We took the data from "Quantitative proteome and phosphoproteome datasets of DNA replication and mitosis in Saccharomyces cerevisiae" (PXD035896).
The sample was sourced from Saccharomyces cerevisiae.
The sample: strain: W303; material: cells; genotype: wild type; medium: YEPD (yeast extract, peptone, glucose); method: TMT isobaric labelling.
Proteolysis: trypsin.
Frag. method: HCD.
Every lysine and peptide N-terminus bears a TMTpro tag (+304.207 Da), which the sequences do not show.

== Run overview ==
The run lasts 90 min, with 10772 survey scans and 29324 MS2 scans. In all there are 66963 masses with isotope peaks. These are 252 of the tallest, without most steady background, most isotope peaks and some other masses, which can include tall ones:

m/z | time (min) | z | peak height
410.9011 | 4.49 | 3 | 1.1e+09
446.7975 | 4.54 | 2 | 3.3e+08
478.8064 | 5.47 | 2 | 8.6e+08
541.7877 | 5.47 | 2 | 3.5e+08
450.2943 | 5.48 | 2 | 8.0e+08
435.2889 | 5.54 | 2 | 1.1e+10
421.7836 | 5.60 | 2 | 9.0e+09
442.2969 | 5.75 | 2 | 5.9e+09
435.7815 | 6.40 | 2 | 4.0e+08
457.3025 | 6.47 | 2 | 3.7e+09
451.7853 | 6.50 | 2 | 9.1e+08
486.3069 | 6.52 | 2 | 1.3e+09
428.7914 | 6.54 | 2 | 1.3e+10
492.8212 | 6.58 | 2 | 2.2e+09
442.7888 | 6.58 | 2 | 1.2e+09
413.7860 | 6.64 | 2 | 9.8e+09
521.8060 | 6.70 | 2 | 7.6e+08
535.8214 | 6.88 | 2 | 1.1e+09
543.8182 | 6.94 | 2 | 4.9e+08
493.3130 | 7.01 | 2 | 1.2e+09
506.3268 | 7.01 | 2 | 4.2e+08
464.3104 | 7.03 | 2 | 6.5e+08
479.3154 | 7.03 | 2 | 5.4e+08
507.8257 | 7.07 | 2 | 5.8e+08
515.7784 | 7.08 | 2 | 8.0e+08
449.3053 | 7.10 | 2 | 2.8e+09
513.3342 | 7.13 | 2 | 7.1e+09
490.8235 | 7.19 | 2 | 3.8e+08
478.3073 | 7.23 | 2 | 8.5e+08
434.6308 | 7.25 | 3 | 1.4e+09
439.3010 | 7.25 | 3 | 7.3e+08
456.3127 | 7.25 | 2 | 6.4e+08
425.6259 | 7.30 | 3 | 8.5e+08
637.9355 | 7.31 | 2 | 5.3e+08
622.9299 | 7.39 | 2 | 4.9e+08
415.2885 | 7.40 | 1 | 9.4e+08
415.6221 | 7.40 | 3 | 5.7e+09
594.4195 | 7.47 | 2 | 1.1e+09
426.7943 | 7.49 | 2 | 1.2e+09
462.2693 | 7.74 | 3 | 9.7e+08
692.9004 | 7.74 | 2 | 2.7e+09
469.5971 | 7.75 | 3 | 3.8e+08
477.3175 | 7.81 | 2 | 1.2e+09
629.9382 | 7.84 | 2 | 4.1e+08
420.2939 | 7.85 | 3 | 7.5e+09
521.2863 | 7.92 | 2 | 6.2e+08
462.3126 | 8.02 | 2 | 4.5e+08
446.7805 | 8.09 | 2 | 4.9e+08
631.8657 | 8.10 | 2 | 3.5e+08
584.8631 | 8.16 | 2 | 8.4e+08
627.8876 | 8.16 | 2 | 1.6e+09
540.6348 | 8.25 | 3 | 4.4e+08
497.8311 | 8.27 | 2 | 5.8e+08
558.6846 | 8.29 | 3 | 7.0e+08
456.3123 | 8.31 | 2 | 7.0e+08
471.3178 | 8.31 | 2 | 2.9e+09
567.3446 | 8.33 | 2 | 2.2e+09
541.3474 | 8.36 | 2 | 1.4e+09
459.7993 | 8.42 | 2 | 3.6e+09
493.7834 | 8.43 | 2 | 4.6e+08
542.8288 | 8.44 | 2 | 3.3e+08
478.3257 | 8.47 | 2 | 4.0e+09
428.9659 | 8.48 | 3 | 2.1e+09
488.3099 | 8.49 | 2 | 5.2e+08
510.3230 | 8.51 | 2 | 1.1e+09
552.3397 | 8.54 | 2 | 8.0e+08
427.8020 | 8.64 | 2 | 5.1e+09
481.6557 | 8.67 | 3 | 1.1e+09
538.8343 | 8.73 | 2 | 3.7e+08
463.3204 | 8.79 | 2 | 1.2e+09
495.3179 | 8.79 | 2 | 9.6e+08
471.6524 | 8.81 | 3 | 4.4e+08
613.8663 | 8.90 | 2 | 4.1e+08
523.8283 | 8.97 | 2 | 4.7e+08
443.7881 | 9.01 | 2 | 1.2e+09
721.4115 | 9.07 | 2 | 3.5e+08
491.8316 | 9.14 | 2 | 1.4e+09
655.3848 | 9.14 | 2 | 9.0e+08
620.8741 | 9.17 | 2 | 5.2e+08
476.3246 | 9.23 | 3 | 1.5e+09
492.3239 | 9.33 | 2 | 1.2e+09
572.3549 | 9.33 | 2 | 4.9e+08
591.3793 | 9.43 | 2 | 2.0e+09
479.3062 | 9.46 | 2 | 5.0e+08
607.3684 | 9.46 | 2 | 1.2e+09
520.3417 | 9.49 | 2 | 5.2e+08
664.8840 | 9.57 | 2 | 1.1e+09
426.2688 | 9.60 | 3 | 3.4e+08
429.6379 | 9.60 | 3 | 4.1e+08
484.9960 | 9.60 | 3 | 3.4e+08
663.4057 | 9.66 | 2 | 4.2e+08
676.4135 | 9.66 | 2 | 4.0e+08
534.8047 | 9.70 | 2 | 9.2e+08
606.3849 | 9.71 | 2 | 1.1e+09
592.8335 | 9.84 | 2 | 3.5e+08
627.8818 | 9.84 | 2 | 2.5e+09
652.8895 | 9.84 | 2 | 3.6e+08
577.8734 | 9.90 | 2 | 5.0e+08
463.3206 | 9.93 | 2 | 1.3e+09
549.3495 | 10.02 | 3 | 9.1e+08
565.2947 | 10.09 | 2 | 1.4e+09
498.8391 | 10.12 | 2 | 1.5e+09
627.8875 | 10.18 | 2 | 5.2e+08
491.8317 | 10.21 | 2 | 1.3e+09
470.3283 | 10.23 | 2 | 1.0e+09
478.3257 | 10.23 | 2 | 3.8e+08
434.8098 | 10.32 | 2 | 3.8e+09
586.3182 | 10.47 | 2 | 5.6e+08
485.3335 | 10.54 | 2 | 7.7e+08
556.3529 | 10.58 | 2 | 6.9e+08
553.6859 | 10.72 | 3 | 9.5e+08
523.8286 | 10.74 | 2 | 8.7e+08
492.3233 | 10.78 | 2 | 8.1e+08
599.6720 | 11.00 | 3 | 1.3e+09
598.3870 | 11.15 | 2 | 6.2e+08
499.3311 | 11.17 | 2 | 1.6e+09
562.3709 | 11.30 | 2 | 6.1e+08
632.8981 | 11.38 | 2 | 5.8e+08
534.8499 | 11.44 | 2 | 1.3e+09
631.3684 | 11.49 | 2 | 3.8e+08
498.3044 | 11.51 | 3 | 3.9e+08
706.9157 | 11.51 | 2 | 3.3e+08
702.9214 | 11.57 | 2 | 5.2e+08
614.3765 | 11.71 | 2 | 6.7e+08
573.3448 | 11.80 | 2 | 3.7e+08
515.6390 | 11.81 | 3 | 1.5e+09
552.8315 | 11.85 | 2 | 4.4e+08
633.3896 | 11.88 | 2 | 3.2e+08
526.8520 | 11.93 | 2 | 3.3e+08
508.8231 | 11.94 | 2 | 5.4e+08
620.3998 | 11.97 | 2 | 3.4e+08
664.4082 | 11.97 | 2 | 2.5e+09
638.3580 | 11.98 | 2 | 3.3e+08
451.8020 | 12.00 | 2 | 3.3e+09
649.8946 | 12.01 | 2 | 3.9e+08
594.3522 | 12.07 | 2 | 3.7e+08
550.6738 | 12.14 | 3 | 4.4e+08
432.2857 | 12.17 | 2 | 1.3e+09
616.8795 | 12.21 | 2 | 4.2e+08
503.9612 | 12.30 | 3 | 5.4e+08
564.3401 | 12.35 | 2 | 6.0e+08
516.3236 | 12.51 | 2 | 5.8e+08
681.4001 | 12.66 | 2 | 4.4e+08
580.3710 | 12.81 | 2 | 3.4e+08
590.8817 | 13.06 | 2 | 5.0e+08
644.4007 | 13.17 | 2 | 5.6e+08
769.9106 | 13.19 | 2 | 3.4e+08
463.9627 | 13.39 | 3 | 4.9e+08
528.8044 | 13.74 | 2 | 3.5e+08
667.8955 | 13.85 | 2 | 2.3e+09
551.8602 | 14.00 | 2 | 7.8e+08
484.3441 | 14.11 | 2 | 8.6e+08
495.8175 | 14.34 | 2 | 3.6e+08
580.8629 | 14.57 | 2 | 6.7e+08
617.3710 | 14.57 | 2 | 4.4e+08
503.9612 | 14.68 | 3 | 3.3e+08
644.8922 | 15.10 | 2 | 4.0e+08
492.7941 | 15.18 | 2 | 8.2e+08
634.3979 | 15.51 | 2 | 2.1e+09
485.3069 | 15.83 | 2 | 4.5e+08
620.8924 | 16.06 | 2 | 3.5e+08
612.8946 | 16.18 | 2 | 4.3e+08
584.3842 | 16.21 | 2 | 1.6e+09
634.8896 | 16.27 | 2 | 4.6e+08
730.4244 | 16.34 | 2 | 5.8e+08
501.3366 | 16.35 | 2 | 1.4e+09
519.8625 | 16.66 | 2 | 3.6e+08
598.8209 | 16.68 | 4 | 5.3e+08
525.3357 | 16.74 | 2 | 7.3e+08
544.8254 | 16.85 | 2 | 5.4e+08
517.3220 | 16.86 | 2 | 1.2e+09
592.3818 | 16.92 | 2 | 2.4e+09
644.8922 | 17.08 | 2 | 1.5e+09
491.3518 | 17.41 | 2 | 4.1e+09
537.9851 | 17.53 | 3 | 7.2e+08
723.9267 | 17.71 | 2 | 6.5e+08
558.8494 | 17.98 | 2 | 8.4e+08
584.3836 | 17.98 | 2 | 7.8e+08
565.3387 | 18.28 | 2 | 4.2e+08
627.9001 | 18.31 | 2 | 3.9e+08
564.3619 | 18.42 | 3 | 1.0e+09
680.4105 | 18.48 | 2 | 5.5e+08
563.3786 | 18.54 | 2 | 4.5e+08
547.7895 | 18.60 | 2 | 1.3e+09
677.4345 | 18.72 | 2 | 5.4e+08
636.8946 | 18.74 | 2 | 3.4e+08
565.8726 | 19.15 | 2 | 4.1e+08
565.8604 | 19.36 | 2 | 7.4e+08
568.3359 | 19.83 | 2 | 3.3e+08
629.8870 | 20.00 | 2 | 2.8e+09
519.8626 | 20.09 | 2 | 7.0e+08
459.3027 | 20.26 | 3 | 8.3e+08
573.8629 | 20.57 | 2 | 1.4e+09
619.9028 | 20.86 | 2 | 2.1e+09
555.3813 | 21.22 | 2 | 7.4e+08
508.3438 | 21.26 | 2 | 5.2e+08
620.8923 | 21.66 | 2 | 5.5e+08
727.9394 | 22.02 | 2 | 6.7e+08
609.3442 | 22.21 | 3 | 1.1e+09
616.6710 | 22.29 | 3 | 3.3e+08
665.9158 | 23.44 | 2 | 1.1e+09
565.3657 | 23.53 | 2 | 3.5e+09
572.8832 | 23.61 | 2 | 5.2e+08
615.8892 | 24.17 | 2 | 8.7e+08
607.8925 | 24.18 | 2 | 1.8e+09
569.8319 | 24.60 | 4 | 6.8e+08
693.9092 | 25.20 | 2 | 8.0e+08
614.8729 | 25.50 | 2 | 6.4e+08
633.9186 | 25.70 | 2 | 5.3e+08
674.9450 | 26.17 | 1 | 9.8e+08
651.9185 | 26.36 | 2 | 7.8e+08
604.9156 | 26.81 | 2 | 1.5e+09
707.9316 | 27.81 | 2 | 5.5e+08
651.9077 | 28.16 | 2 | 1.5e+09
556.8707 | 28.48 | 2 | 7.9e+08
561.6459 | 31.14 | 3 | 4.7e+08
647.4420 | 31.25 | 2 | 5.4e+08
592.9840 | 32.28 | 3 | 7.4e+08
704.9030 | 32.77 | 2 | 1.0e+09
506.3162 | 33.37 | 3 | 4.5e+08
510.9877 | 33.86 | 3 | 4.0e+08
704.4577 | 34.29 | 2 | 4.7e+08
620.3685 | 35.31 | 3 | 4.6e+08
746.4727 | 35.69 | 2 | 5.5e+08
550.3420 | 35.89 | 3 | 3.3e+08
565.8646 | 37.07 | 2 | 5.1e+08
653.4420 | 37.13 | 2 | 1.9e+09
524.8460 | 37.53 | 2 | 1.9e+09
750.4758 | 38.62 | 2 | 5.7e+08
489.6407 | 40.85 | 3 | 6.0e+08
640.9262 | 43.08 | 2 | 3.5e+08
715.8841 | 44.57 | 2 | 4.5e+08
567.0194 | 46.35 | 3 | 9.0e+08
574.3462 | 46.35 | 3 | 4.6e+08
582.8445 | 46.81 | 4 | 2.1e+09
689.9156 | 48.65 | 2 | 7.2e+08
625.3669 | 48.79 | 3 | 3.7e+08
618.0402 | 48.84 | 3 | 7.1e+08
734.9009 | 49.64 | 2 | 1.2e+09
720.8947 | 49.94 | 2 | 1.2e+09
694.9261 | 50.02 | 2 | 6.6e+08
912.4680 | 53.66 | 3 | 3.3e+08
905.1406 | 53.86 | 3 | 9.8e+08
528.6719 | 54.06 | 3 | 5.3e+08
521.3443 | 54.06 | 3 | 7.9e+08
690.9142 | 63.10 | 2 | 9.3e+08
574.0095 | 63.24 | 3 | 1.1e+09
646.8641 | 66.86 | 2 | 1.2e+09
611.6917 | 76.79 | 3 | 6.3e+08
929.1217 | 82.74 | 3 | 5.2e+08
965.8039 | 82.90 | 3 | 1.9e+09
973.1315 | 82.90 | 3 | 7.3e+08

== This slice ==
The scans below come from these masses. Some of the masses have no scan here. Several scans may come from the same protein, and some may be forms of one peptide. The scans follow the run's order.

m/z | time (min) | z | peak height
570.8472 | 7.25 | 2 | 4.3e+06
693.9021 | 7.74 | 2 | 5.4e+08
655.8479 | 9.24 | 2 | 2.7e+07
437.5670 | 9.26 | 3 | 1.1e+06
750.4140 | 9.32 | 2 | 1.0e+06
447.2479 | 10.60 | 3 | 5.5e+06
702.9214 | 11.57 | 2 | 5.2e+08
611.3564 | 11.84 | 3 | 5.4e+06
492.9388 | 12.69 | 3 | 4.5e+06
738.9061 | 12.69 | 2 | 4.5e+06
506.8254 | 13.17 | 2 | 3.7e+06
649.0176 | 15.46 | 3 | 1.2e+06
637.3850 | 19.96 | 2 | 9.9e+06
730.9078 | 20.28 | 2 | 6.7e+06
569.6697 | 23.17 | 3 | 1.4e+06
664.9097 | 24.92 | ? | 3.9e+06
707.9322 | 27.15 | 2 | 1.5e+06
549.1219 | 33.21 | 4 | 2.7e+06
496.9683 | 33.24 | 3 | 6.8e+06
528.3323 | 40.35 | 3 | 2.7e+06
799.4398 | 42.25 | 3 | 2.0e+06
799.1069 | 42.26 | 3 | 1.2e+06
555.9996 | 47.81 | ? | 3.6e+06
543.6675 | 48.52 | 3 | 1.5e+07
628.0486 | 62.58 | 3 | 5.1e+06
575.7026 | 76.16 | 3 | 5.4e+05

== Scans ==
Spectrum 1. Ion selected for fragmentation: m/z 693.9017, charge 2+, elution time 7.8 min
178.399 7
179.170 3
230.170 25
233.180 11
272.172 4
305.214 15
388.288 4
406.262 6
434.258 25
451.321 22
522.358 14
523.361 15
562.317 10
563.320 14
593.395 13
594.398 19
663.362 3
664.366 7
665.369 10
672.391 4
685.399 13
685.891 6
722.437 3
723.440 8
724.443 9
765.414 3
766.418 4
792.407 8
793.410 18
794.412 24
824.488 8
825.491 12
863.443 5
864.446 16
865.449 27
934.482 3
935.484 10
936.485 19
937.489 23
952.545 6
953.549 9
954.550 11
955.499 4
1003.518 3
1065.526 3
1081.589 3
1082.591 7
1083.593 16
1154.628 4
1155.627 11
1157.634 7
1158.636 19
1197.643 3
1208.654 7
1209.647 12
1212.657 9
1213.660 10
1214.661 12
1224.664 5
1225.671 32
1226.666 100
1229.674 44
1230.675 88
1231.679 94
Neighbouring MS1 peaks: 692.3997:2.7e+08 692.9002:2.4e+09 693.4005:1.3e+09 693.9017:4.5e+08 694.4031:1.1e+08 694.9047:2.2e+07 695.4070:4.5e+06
Marked peaks:
y1: 451.321
y2: 522.358
y3: 593.395
y4: 722.437
b1: 434.258
b2: 562.317
b3: 663.362
b4: 792.407
b5: 863.443
b6: 934.482
a1: 406.262
cleaved tag: 305.214
y2 13C: 523.361
b2 13C: 563.320
y3 13C: 594.398
b3 13C: 664.366
b3 13C2: 665.369
y4 13C: 723.440
y4 13C2: 724.443
b4 13C: 793.410
b4 13C2: 794.412
b5 13C: 864.446
b5 13C2: 865.449
b6 13C: 935.484
b6 13C2: 936.485
Best candidate: EQTEAAK as its M+2 isotope [highly likely, 90%]
From: Large ribosomal subunit protein eL34A (RPL34A, P87262) (or a close relative)

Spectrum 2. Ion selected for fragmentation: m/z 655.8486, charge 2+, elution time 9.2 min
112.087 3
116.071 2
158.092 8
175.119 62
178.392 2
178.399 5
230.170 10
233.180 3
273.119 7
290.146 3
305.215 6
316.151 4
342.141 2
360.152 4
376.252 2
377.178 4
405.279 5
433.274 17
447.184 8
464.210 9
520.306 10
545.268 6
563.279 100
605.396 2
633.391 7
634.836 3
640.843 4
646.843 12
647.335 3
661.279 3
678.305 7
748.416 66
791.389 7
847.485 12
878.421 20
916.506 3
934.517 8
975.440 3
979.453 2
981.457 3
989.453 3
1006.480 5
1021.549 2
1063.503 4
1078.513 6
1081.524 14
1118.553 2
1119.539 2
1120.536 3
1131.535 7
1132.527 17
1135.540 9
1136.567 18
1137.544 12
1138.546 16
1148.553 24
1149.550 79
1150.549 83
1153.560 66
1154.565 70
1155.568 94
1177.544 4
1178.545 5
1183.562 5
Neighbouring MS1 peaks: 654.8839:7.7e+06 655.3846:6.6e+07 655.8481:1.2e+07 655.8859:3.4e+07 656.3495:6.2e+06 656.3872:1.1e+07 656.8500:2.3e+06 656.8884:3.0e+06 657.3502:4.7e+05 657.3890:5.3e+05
Marked peaks:
y1: 175.119
y2: 290.146
y3: 377.178
y4: 464.210
y5: 563.279
y6: 678.305
y7: 791.389
y8: 878.421
b1: 433.274
b2: 520.306
b3: 633.391
b4: 748.416
b5: 847.485
b6: 934.517
b7: 1021.549
b8: 1136.567
y1-NH3: 158.092
y2-NH3: 273.119
y3-NH3: 360.152
y4-NH3: 447.184
y5-H2O: 545.268
y6-NH3: 661.279
b6-H2O: 916.506
b8-NH3: 1119.539
a1: 405.279
a3: 605.396
precursor-H2O(2+): 646.843
precursor-NH3(2+): 647.335
internal SLD: 316.151
immonium R-NH3: 112.087
cleaved tag: 305.215
b8-NH3 13C: 1120.536
Best candidate: QSLDVSSDR [almost certain, 99%]
From: Large ribosomal subunit protein uL24B (RPL26B, P53221) (or a close relative)

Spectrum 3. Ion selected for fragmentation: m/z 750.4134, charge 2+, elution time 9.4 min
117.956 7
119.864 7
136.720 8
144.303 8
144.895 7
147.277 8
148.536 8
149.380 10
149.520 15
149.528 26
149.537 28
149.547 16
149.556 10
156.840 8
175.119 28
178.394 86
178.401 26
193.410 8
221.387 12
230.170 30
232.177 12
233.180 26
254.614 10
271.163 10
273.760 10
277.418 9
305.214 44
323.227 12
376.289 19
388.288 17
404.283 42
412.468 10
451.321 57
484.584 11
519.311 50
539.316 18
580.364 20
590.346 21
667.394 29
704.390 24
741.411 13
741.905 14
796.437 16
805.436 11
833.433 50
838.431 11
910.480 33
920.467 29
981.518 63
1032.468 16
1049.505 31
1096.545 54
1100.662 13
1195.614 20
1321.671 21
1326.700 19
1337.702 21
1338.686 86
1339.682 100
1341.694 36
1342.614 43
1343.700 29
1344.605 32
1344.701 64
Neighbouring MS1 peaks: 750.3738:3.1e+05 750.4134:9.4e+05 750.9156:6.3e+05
Marked peaks:
y1: 451.321
y2: 580.364
y3: 667.394
y4: 796.437
y5: 910.480
y6: 981.518
y7: 1096.545
b1: 404.283
b2: 519.311
b3: 590.346
b4: 704.390
b5: 833.433
b6: 920.467
b7: 1049.505
a1: 376.289
a5: 805.436
precursor-H2O(2+): 741.411
precursor-NH3(2+): 741.905
cleaved tag: 305.214
Best candidate: VDANESEK [almost certain, 99%]
From: Inner centromere protein SLI15 (SLI15, P38283)

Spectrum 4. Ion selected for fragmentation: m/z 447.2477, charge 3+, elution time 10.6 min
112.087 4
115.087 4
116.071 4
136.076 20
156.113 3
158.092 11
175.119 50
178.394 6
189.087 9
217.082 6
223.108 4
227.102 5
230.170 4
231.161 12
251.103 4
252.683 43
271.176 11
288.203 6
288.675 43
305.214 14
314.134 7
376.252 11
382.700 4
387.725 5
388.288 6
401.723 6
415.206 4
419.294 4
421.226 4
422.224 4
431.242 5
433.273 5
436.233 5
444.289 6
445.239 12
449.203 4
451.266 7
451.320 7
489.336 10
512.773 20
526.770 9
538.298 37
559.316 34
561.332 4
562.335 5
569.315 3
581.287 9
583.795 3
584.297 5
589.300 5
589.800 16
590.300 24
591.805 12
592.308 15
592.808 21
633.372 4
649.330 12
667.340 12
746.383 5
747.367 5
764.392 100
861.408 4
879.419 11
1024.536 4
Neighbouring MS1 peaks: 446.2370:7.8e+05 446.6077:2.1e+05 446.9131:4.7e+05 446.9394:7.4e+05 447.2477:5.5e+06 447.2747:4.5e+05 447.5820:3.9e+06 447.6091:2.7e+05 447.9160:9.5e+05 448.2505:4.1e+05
Marked peaks:
y1: 175.119
y2: 288.203
y3: 451.266
y4: 538.298
y5: 667.340
y6: 764.392
y6(2+): 382.700
y7: 879.419
b1(2+): 231.161
b2(2+): 288.675
b4(2+): 401.723
b5(2+): 445.239
b6(2+): 526.770
y1-NH3: 158.092
y2-NH3: 271.176
y5-H2O: 649.330
y6-H2O: 746.383
y6-NH3: 747.367
y7-H2O: 861.408
b2-NH3: 559.316
b5-H2O(2+): 436.233
internal ES-CO: 189.087
internal ES: 217.082
internal SY-CO: 223.108
internal PE: 227.102
internal SY: 251.103
internal PES: 314.134
immonium R-NH3: 112.087
immonium Y: 136.076
cleaved tag: 305.214
Best candidate: RDPESYLR [almost certain, 99%]
From: Large ribosomal subunit protein mL57 (MRPL15, P36523)

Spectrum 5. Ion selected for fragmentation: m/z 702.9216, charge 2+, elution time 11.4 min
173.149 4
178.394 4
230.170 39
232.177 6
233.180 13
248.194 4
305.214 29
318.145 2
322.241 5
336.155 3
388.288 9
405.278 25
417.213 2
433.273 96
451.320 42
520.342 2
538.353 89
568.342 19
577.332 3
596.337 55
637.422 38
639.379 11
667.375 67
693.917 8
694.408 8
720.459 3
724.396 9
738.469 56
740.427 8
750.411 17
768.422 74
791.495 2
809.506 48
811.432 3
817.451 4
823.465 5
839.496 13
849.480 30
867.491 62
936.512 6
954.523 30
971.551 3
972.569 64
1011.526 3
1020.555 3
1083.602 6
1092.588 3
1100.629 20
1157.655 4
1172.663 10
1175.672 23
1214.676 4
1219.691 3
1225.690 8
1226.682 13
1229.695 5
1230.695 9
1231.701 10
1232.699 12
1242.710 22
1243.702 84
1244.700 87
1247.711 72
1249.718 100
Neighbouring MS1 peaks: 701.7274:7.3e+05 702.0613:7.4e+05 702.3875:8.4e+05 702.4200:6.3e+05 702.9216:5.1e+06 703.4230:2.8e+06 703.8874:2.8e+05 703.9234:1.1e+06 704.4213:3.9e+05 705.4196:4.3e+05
Marked peaks:
y1: 451.320
y2: 538.353
y3: 637.422
y4: 738.469
y5: 809.506
y6: 972.569
b1: 433.273
b2: 596.337
b3: 667.375
b4: 768.422
b5: 867.491
b6: 954.523
y2-H2O: 520.342
y4-H2O: 720.459
y5-H2O: 791.495
b4-H2O: 750.411
b5-H2O: 849.480
b6-H2O: 936.512
a1: 405.278
a2: 568.342
a3: 639.379
a4: 740.427
a5: 839.496
precursor-H2O(2+): 693.917
precursor-NH3(2+): 694.408
internal YAT-H2O: 318.145
internal YAT: 336.155
cleaved tag: 305.214
Best candidate: QYATVSK [almost certain, 99%]
From: Large ribosomal subunit protein eL34A (RPL34A, P87262) (or a close relative)

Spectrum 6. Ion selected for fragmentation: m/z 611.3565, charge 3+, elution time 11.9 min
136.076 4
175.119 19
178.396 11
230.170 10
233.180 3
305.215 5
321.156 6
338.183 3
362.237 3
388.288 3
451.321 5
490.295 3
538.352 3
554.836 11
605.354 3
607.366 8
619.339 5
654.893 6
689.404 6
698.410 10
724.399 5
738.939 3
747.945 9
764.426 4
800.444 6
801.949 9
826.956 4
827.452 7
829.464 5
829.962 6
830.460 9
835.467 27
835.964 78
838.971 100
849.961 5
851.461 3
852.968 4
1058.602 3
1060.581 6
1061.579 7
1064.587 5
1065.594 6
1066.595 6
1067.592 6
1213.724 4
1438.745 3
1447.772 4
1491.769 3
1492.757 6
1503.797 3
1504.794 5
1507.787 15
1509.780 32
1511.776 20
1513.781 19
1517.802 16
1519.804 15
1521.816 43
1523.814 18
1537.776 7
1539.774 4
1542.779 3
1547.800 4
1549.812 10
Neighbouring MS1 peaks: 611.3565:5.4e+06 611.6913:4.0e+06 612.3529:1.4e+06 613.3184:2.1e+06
Marked peaks:
y1: 175.119
y2: 338.183
y6: 724.399
y8: 1213.724
y8(2+): 607.366
b1: 362.237
b2: 490.295
b3: 619.339
b5(2+): 554.836
b7(2+): 654.893
b8(2+): 698.410
b9(2+): 747.945
y2-NH3: 321.156
b8-H2O(2+): 689.404
b9-H2O(2+): 738.939
precursor-H2O(3+): 605.354
immonium Y: 136.076
cleaved tag: 305.215
Best candidate: GQEGKISSVYR [almost certain, 99%]
From: Large ribosomal subunit protein uL24B (RPL26B, P53221) (or a close relative)

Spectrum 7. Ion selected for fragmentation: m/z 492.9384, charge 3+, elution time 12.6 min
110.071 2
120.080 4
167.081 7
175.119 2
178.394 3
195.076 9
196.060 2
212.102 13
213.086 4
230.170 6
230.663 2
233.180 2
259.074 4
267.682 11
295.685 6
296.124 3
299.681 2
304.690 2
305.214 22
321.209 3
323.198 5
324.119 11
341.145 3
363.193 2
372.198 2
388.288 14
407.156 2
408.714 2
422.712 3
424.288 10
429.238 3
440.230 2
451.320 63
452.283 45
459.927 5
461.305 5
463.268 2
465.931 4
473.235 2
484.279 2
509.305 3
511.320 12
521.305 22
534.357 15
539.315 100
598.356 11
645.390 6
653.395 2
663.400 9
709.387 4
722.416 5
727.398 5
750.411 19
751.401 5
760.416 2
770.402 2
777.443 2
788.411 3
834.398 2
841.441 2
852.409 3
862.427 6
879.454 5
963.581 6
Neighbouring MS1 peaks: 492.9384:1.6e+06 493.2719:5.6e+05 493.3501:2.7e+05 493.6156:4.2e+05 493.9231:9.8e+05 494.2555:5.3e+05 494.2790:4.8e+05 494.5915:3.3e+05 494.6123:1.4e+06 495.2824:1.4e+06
Marked peaks:
y1: 451.320
y2: 598.356
y2(2+): 299.681
y3: 727.398
y4: 841.441
b1: 452.283
b2: 539.315
b4: 750.411
b5: 879.454
y2-CH4SO: 534.357
y2-CH4SO(2+): 267.682
y3-CH4SO: 663.400
y3-H2O: 709.387
y4-CH4SO: 777.443
b2-H2O: 521.305
b5-NH3: 862.427
a1: 424.288
a2: 511.320
a4: 722.416
internal PN: 212.102
internal PNE: 341.145
immonium F: 120.080
cleaved tag: 305.214
Best candidate: FSPNEM(ox)K [almost certain, 99%]
From: mRNA stability protein IGO1 (IGO1, P53897)

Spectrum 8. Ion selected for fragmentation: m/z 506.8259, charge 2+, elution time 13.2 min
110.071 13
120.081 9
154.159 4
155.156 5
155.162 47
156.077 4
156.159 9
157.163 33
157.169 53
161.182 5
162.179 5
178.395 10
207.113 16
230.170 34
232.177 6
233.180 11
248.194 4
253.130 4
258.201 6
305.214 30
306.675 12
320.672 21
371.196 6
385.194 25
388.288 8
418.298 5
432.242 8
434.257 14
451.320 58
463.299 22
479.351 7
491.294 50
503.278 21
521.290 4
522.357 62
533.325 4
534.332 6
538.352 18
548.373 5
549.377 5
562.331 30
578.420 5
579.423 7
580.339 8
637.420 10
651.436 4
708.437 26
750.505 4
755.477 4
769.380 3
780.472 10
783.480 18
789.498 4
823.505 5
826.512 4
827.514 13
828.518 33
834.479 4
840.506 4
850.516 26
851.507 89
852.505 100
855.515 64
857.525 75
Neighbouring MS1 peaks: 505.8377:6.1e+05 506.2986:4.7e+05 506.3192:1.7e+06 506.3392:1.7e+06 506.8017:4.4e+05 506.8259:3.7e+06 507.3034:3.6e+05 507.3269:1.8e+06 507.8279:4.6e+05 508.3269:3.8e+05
Marked peaks: none
Best candidate: unknown

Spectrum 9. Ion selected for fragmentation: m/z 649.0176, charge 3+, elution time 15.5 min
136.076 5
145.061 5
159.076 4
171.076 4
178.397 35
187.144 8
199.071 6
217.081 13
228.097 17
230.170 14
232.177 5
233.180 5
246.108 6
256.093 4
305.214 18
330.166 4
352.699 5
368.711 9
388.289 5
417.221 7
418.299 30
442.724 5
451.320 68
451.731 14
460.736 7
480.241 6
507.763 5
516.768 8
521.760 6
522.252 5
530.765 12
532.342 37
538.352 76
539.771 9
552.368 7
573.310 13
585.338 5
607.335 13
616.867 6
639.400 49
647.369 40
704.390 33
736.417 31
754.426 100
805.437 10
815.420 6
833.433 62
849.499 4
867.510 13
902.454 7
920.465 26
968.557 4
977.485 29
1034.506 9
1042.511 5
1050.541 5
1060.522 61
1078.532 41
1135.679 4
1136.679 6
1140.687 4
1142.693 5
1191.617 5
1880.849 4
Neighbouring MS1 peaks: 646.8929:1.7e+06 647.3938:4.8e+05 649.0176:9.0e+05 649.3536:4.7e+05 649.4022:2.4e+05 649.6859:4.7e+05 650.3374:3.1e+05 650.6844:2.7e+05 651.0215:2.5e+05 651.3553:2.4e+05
Marked peaks:
y1: 451.320
y2: 538.352
y3: 639.400
y4: 754.426
y5: 867.510
y6: 968.557
b1: 418.299
b2: 532.342
b3: 647.369
b4: 704.390
b5: 833.433
b6: 920.465
b7: 977.485
b8: 1078.532
b9: 1191.617
y4-H2O: 736.417
y4-H2O(2+): 368.711
y5-H2O: 849.499
b5-H2O: 815.420
b6-H2O: 902.454
b8-H2O: 1060.522
a5: 805.437
a8: 1050.541
internal SG: 145.061
internal GT: 159.076
internal ES-H2O: 199.071
internal ES: 217.081
internal SGT-H2O: 228.097
internal SGT: 246.108
internal TID: 330.166
cleaved tag: 305.214
Best candidate: LNN(deam)GESGTIDTSK [almost certain, 99%]
From: mRNA stability protein IGO1 (IGO1, P53897)

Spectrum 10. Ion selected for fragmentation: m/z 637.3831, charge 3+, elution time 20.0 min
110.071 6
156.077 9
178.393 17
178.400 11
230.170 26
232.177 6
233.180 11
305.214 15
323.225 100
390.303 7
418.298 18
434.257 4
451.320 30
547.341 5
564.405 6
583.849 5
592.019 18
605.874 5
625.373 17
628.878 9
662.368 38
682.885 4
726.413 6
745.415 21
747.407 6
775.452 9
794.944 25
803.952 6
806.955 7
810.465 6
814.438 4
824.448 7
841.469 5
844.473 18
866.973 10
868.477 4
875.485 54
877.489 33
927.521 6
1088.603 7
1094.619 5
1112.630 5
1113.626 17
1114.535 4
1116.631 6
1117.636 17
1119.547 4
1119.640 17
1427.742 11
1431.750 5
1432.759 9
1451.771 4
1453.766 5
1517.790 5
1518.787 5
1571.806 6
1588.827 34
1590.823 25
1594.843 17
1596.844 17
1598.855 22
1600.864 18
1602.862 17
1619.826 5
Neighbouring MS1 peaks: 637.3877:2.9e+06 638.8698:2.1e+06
Marked peaks: none
Best candidate: no reliable match

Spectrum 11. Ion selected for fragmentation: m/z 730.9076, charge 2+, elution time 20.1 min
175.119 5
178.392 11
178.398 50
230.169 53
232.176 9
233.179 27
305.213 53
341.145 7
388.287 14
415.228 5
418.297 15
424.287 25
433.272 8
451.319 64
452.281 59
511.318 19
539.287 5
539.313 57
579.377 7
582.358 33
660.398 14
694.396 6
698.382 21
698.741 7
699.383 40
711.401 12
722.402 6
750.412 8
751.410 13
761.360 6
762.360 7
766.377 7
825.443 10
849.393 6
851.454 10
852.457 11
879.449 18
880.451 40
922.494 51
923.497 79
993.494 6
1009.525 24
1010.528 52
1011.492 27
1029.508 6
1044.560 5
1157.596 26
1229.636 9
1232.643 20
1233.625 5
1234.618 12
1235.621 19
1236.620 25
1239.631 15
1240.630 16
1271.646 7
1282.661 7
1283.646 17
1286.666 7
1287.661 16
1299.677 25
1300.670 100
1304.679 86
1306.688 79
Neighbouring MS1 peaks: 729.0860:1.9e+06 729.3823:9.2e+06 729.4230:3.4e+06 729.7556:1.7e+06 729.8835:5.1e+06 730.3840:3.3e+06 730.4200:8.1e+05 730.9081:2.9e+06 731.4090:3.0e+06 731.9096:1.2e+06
Relative to scan 7, the neutral mass is about 15.99 Da lighter. Recurring here: scan 7's b1, b2, b4, b5 and y1. Moved by the same mass: that scan's y2 to 582.358, y3 to 711.401, y4 to 825.443.
Marked peaks:
y1: 451.319
y2: 582.358
y3: 711.401
y4: 825.443
y5: 922.494
y6: 1009.525
b1: 452.281
b2: 539.313
b4: 750.412
b5: 879.449
a1: 424.287
a2: 511.318
a5: 851.454
internal PNE: 341.145
cleaved tag: 305.213
Best candidate: FSPNEMK [almost certain, 99%]
From: mRNA stability protein IGO1 (IGO1, P53897)

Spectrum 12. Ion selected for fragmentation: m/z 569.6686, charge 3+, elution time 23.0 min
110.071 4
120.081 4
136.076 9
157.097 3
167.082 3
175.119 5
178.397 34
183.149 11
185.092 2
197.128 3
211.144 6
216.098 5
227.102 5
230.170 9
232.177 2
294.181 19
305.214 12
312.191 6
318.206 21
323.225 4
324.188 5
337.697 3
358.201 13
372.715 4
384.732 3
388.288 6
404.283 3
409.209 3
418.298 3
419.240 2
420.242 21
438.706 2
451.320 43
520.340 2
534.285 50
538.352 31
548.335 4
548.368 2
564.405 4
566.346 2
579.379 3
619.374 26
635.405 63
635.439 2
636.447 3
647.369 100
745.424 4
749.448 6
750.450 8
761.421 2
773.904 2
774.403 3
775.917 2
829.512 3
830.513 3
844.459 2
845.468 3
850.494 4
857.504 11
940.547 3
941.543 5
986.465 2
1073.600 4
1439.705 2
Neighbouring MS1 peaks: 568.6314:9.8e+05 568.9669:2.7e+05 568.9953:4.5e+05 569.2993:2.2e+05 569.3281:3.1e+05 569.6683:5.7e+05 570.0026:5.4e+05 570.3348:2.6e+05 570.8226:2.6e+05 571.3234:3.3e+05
Marked peaks:
y1: 451.320
y2: 538.352
y3: 635.405
y3(2+): 318.206
y4: 749.448
y5: 850.494
b1: 420.242
b2: 534.285
b3: 647.369
b5: 857.504
y2-H2O: 520.340
b6-H2O: 940.547
a3: 619.374
a5: 829.512
internal PS-CO: 157.097
internal PS-H2O: 167.082
internal LP-CO: 183.149
internal PS: 185.092
internal LP: 211.144
internal TN: 216.098
internal PLT-H2O: 294.181
internal PLT: 312.191
cleaved tag: 305.214
Best candidate: N(deam)NLPLTNPSK [almost certain, 98%]
From: mRNA stability protein IGO1 (IGO1, P53897)

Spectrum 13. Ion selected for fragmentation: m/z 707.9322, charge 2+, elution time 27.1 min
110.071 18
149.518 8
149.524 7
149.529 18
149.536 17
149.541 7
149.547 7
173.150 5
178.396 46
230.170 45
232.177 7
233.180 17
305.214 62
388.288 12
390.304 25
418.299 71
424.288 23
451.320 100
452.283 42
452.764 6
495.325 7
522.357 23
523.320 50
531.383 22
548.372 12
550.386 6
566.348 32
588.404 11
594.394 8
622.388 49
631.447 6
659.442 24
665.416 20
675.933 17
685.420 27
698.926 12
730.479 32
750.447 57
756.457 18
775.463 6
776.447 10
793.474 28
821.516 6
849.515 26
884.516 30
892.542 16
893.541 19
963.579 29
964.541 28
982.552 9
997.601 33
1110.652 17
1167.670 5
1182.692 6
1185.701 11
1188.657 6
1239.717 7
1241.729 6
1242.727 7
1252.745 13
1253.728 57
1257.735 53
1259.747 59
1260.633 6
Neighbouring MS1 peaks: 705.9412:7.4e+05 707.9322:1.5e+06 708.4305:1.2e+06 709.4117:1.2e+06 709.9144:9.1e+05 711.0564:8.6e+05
Marked peaks:
y1: 451.320
y2: 566.348
y3: 665.416
y4: 793.474
y5: 892.542
y6: 963.579
b1: 452.283
b2: 523.320
b3: 622.388
b4: 750.447
b5: 849.515
b6: 964.541
y4-H2O: 775.463
y4-NH3: 776.447
a1: 424.288
a2: 495.325
a3: 594.394
a5: 821.516
precursor-H2O(2+): 698.926
cleaved tag: 305.214
Best candidate: FAVQVDK [almost certain, 99%]
From: Large ribosomal subunit protein uL24B (RPL26B, P53221) (or a close relative)

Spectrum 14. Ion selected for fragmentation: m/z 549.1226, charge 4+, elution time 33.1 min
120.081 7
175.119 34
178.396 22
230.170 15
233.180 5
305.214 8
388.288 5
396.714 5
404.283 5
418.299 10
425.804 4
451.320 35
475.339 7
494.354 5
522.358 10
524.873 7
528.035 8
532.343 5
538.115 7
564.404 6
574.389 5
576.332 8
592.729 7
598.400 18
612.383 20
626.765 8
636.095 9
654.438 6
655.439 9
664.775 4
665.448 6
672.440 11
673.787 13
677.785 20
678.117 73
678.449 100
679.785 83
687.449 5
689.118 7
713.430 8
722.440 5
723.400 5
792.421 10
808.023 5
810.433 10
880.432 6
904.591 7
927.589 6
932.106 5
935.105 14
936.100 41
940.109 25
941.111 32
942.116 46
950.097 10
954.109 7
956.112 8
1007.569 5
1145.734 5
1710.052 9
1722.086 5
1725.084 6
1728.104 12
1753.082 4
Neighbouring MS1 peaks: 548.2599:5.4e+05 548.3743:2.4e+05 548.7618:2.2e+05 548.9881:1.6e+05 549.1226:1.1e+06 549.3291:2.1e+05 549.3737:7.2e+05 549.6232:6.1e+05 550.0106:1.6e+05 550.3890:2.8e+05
Marked peaks:
y1: 175.119
y6: 612.383
y7: 713.430
y8: 1145.734
y10(2+): 672.440
y11(3+): 592.729
b1: 418.299
b2(2+): 425.804
b3(2+): 475.339
b4(2+): 524.873
b5(3+): 494.354
b6(3+): 528.035
b9(3+): 598.400
b10(3+): 636.095
b11(3+): 673.787
cleaved tag: 305.214
Best candidate: IKVVKTPGGILR [almost certain, 99%]
From: Large ribosomal subunit protein eL34A (RPL34A, P87262) (or a close relative)

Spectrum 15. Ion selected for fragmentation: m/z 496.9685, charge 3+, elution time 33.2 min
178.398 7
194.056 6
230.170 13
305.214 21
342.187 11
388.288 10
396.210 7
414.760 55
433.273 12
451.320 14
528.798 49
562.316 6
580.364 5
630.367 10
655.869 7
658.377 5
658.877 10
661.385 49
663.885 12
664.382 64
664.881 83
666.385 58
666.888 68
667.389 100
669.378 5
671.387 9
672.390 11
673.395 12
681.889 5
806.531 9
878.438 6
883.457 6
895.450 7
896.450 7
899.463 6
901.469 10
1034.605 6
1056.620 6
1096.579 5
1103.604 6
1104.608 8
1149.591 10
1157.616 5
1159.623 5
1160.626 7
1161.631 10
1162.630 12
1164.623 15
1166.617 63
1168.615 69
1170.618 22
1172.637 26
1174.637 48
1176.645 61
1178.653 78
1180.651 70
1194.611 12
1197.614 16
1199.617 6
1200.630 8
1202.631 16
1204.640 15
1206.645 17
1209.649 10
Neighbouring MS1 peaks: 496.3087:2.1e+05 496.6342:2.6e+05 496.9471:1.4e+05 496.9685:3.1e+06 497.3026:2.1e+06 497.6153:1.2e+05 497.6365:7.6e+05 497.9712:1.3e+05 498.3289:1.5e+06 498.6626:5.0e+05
Marked peaks:
y1: 451.320
y2: 580.364
y4: 806.531
y6: 1056.620
b1: 433.273
cleaved tag: 305.214
Best candidate: QYSLLEK [less likely, 35%]
From: Mitochondrial transcription factor 1 (MTF1, P14908), if the peptide is right

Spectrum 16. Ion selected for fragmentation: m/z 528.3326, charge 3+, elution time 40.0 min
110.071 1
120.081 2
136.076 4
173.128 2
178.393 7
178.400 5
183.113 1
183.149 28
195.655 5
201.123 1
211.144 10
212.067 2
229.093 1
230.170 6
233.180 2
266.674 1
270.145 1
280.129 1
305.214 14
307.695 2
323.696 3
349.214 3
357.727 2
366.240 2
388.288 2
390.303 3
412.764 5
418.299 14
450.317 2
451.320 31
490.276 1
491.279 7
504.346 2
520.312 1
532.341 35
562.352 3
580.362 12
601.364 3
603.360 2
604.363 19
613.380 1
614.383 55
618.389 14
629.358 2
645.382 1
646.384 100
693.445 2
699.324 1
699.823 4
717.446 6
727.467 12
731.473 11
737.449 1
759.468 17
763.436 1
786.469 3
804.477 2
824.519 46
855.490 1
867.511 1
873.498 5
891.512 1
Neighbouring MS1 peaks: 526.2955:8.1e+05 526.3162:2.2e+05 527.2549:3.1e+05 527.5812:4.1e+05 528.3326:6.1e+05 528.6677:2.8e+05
Marked peaks:
y1: 451.320
y2: 614.383
y2(2+): 307.695
y3: 727.467
y4: 824.519
y4(2+): 412.764
b1: 418.299
b2: 532.341
b3: 646.384
b4: 759.468
b3-NH3: 629.358
a1: 390.303
a2: 504.346
a3: 618.389
a4: 731.473
internal IP-CO: 183.149
internal IP: 211.144
internal NN: 229.093
immonium Y: 136.076
cleaved tag: 305.214
Best candidate: LNNIPIYK [almost certain, 99%]
From: Methionine aminopeptidase 1 (MAP1, Q01662)

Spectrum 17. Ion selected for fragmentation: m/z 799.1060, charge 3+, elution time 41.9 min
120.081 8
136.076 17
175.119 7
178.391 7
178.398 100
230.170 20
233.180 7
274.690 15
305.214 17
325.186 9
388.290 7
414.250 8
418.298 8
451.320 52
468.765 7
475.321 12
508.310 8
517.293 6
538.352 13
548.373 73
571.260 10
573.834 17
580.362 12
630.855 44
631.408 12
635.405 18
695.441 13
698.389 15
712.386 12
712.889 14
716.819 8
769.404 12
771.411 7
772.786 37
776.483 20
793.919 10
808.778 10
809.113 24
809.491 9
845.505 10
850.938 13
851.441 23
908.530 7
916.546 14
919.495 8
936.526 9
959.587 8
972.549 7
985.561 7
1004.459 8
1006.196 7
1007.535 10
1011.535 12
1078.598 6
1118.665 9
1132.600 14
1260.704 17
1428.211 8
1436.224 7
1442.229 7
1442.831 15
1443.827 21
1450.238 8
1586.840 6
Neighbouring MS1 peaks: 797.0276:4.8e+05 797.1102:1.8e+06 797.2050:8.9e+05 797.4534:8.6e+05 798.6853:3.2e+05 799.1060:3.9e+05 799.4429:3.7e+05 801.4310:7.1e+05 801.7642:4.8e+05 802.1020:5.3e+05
Marked peaks:
y1: 451.320
y2: 548.373
y2(2+): 274.690
y3: 695.441
y4: 809.491
y5: 972.549
b6: 936.526
b6(2+): 468.765
b7(2+): 517.293
b8(2+): 573.834
b9: 1260.704
b9(2+): 630.855
b10(2+): 712.386
b11: 1586.840
b11(2+): 793.919
b12(2+): 850.938
b6-NH3: 919.495
a6: 908.530
internal PLN: 325.186
immonium F: 120.081
immonium Y: 136.076
cleaved tag: 305.214
b10(2+) 13C: 712.889
b12(2+) 13C: 851.441
Best candidate: RGAYPSPLNYYNFPK [almost certain, 99%]
From: Methionine aminopeptidase 1 (MAP1, Q01662)

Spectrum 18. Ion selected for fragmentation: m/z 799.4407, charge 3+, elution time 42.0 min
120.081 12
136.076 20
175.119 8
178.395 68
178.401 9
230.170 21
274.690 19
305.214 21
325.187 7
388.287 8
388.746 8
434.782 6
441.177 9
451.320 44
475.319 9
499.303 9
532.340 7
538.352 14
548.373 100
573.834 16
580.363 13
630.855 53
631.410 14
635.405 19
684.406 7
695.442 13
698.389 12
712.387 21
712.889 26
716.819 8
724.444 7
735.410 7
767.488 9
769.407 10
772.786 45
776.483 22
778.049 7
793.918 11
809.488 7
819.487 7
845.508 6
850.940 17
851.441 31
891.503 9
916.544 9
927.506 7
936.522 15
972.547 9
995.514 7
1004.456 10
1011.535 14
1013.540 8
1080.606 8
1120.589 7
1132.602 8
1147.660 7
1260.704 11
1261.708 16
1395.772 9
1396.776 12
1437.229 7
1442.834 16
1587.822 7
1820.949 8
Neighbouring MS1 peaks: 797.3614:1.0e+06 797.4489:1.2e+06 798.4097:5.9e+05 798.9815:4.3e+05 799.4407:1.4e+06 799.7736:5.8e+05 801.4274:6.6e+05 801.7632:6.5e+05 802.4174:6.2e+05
Marked peaks:
y1: 451.320
y2: 548.373
y2(2+): 274.690
y3: 695.442
y4: 809.488
y5: 972.547
b6: 936.522
b8(2+): 573.834
b9: 1260.704
b9(2+): 630.855
b10(2+): 712.387
b11(2+): 793.918
b12(2+): 850.940
b4-NH3: 735.410
internal PLN: 325.187
internal NYY: 441.177
immonium F: 120.081
immonium Y: 136.076
cleaved tag: 305.214
b10(2+) 13C: 712.889
b12(2+) 13C: 851.441
b9 13C: 1261.708
Best candidate: RGAYPSPLNYYNFPK as its M+1 isotope [almost certain, 99%]
From: Methionine aminopeptidase 1 (MAP1, Q01662)

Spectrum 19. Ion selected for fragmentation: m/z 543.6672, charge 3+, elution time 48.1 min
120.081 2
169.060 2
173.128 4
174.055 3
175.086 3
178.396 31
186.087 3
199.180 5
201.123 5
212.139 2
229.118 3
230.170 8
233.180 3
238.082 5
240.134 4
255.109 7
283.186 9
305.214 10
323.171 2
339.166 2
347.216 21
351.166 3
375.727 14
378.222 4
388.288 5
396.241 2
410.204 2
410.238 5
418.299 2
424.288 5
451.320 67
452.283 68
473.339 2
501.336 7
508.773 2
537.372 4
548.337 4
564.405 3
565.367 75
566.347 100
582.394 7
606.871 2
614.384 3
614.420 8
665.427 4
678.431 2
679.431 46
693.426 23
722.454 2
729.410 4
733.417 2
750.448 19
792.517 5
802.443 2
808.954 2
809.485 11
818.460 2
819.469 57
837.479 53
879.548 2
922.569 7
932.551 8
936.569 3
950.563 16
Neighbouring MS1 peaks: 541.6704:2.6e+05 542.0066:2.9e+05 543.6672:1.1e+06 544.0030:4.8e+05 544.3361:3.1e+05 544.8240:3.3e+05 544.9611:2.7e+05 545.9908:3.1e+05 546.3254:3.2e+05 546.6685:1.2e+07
Marked peaks:
y1: 451.320
y2: 566.347
y3: 679.431
y4: 792.517
y5: 879.548
y6: 936.569
b1: 452.283
b2: 565.367
b3: 693.426
b4: 750.448
b5: 837.479
b6: 950.563
y2-H2O: 548.337
b4-NH3: 733.417
b5-H2O: 819.469
b6-H2O: 932.551
a1: 424.288
a2: 537.372
a3: 665.427
a4: 722.454
a5: 809.485
a6: 922.569
internal SL-CO: 173.128
internal QG: 186.087
internal SL: 201.123
internal LD: 229.118
immonium F: 120.081
cleaved tag: 305.214
Best candidate: FIQGSLLDK [almost certain, 99%]
From: Large ribosomal subunit protein mL57 (MRPL15, P36523)

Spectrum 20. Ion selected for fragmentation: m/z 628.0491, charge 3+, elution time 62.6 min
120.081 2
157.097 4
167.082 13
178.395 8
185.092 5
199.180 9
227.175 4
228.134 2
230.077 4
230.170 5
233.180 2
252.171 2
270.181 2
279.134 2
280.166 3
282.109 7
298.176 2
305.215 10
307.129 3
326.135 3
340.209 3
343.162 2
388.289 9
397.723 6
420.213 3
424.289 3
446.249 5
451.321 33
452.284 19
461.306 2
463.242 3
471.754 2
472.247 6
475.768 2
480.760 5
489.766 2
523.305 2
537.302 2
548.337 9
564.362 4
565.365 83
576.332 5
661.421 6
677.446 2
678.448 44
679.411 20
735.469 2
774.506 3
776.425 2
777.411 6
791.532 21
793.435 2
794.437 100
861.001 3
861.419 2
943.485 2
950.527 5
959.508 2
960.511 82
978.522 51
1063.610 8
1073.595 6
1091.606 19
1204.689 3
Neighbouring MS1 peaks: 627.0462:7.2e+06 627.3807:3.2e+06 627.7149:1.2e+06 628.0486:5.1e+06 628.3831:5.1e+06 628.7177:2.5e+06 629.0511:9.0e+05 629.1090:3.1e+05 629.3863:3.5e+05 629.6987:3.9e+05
Marked peaks:
y1: 451.321
y3: 678.448
y4: 791.532
b1: 452.284
b2: 565.365
b3: 679.411
b4: 794.437
b6: 978.522
b7: 1091.606
b8: 1204.689
y2-NH3: 548.337
y3-NH3: 661.421
y4-NH3: 774.506
b4-H2O: 776.425
b4-NH3: 777.411
b6-H2O: 960.511
b7-H2O: 1073.595
a1: 424.289
a6: 950.527
a7: 1063.610
internal PS-CO: 157.097
internal PS-H2O: 167.082
internal PS: 185.092
internal II-CO: 199.180
internal II: 227.175
internal LN: 228.134
internal ND: 230.077
internal PSI-H2O: 280.166
internal PSI: 298.176
internal LND: 343.162
immonium F: 120.081
cleaved tag: 305.215
Best candidate: FLNDPSIILNK [almost certain, 99%]
From: Protein phosphatase PP2A regulatory subunit A (TPD3, P31383)

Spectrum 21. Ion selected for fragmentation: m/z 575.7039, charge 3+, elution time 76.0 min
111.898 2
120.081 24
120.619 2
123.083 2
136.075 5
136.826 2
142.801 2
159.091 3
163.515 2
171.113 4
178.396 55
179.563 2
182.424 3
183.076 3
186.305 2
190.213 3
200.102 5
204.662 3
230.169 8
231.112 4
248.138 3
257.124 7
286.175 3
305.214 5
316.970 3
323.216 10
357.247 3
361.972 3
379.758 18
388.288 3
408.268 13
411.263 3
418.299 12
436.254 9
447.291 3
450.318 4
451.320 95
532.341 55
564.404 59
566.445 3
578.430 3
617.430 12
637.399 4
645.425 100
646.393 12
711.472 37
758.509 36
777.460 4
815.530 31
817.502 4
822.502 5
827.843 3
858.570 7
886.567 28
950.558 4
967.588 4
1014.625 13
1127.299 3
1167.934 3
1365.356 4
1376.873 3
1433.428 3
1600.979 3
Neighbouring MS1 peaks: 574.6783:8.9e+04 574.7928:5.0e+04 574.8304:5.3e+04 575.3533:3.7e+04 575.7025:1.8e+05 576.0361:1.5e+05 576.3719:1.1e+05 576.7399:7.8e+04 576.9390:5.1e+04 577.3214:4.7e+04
Marked peaks:
y1: 451.320
y2: 564.404
y3: 711.472
y6: 967.588
b1: 418.299
b2: 532.341
b3: 645.425
b4: 758.509
b5: 815.530
b6: 886.567
b7: 1014.625
y4-NH3: 822.502
y6-NH3: 950.558
a3: 617.430
a6: 858.570
internal LG: 171.113
internal AQ: 200.102
internal GAQ: 257.124
immonium F: 120.081
cleaved tag: 305.214
Best candidate: LNLLGAQFLK [almost certain, 99%]
From: Large ribosomal subunit protein mL57 (MRPL15, P36523)

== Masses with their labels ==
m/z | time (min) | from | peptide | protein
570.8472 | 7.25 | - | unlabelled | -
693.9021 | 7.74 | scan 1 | EQTEAAK as its M+2 isotope | RPL34A (or a close relative)
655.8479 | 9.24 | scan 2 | QSLDVSSDR | RPL26B (or a close relative)
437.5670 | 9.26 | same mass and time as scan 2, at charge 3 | QSLDVSSDR | RPL26B (or a close relative)
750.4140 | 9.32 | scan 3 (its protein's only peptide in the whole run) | VDANESEK | SLI15 (rests on one peptide)
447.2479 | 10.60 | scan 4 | RDPESYLR | MRPL15
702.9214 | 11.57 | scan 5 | QYATVSK | RPL34A (or a close relative)
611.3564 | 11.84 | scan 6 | GQEGKISSVYR | RPL26B (or a close relative)
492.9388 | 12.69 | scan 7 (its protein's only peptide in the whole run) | FSPNEM(ox)K | IGO1 (rests on one peptide)
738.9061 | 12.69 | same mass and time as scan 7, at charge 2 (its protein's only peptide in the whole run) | FSPNEM(ox)K | IGO1 (rests on one peptide)
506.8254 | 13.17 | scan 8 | unlabelled | -
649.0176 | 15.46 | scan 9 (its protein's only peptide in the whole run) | LNN(deam)GESGTIDTSK | IGO1 (rests on one peptide)
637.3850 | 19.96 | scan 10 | unlabelled | -
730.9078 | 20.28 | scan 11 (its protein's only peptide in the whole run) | FSPNEMK | IGO1 (rests on one peptide)
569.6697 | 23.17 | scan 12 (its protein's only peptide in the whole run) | N(deam)NLPLTNPSK | IGO1 (rests on one peptide)
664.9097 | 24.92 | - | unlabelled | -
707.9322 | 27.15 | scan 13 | FAVQVDK | RPL26B (or a close relative)
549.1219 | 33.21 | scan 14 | IKVVKTPGGILR | RPL34A (or a close relative)
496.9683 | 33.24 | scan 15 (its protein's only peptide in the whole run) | QYSLLEK (only a guess) | MTF1, if the peptide is right (rests on one peptide)
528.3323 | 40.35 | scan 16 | LNNIPIYK | MAP1
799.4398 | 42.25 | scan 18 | RGAYPSPLNYYNFPK as its M+1 isotope | MAP1
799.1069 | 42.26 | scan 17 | RGAYPSPLNYYNFPK | MAP1
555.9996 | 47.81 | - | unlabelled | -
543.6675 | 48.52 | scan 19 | FIQGSLLDK | MRPL15
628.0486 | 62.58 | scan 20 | FLNDPSIILNK | TPD3
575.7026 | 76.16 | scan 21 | LNLLGAQFLK | MRPL15

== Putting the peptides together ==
- Scans 1, 5 and 14: 3 peptides of Large ribosomal subunit protein eL34A (RPL34A, P87262). These scans cover residues 20-31, 61-67 and 107-113 of its 121 residues. Each could also come from a close relative.
- Scans 2, 6 and 13: 3 peptides of Large ribosomal subunit protein uL24B (RPL26B, P53221). These scans cover residues 4-12, 65-75 and 78-84 of its 127 residues. Each could also come from a close relative.
- Scans 4, 19 and 21: 3 peptides of Large ribosomal subunit protein mL57 (MRPL15, P36523). These scans cover residues 43-50, 107-116 and 215-223 of its 253 residues.
- Scans 7, 9, 11 and 12: 3 peptides of mRNA stability protein IGO1 (IGO1, P53897). These scans cover residues 18-37 and 85-94 of its 168 residues.
- Scans 16, 17 and 18: 2 peptides of Methionine aminopeptidase 1 (MAP1, Q01662). These scans cover residues 124-131 and 176-190 of its 387 residues.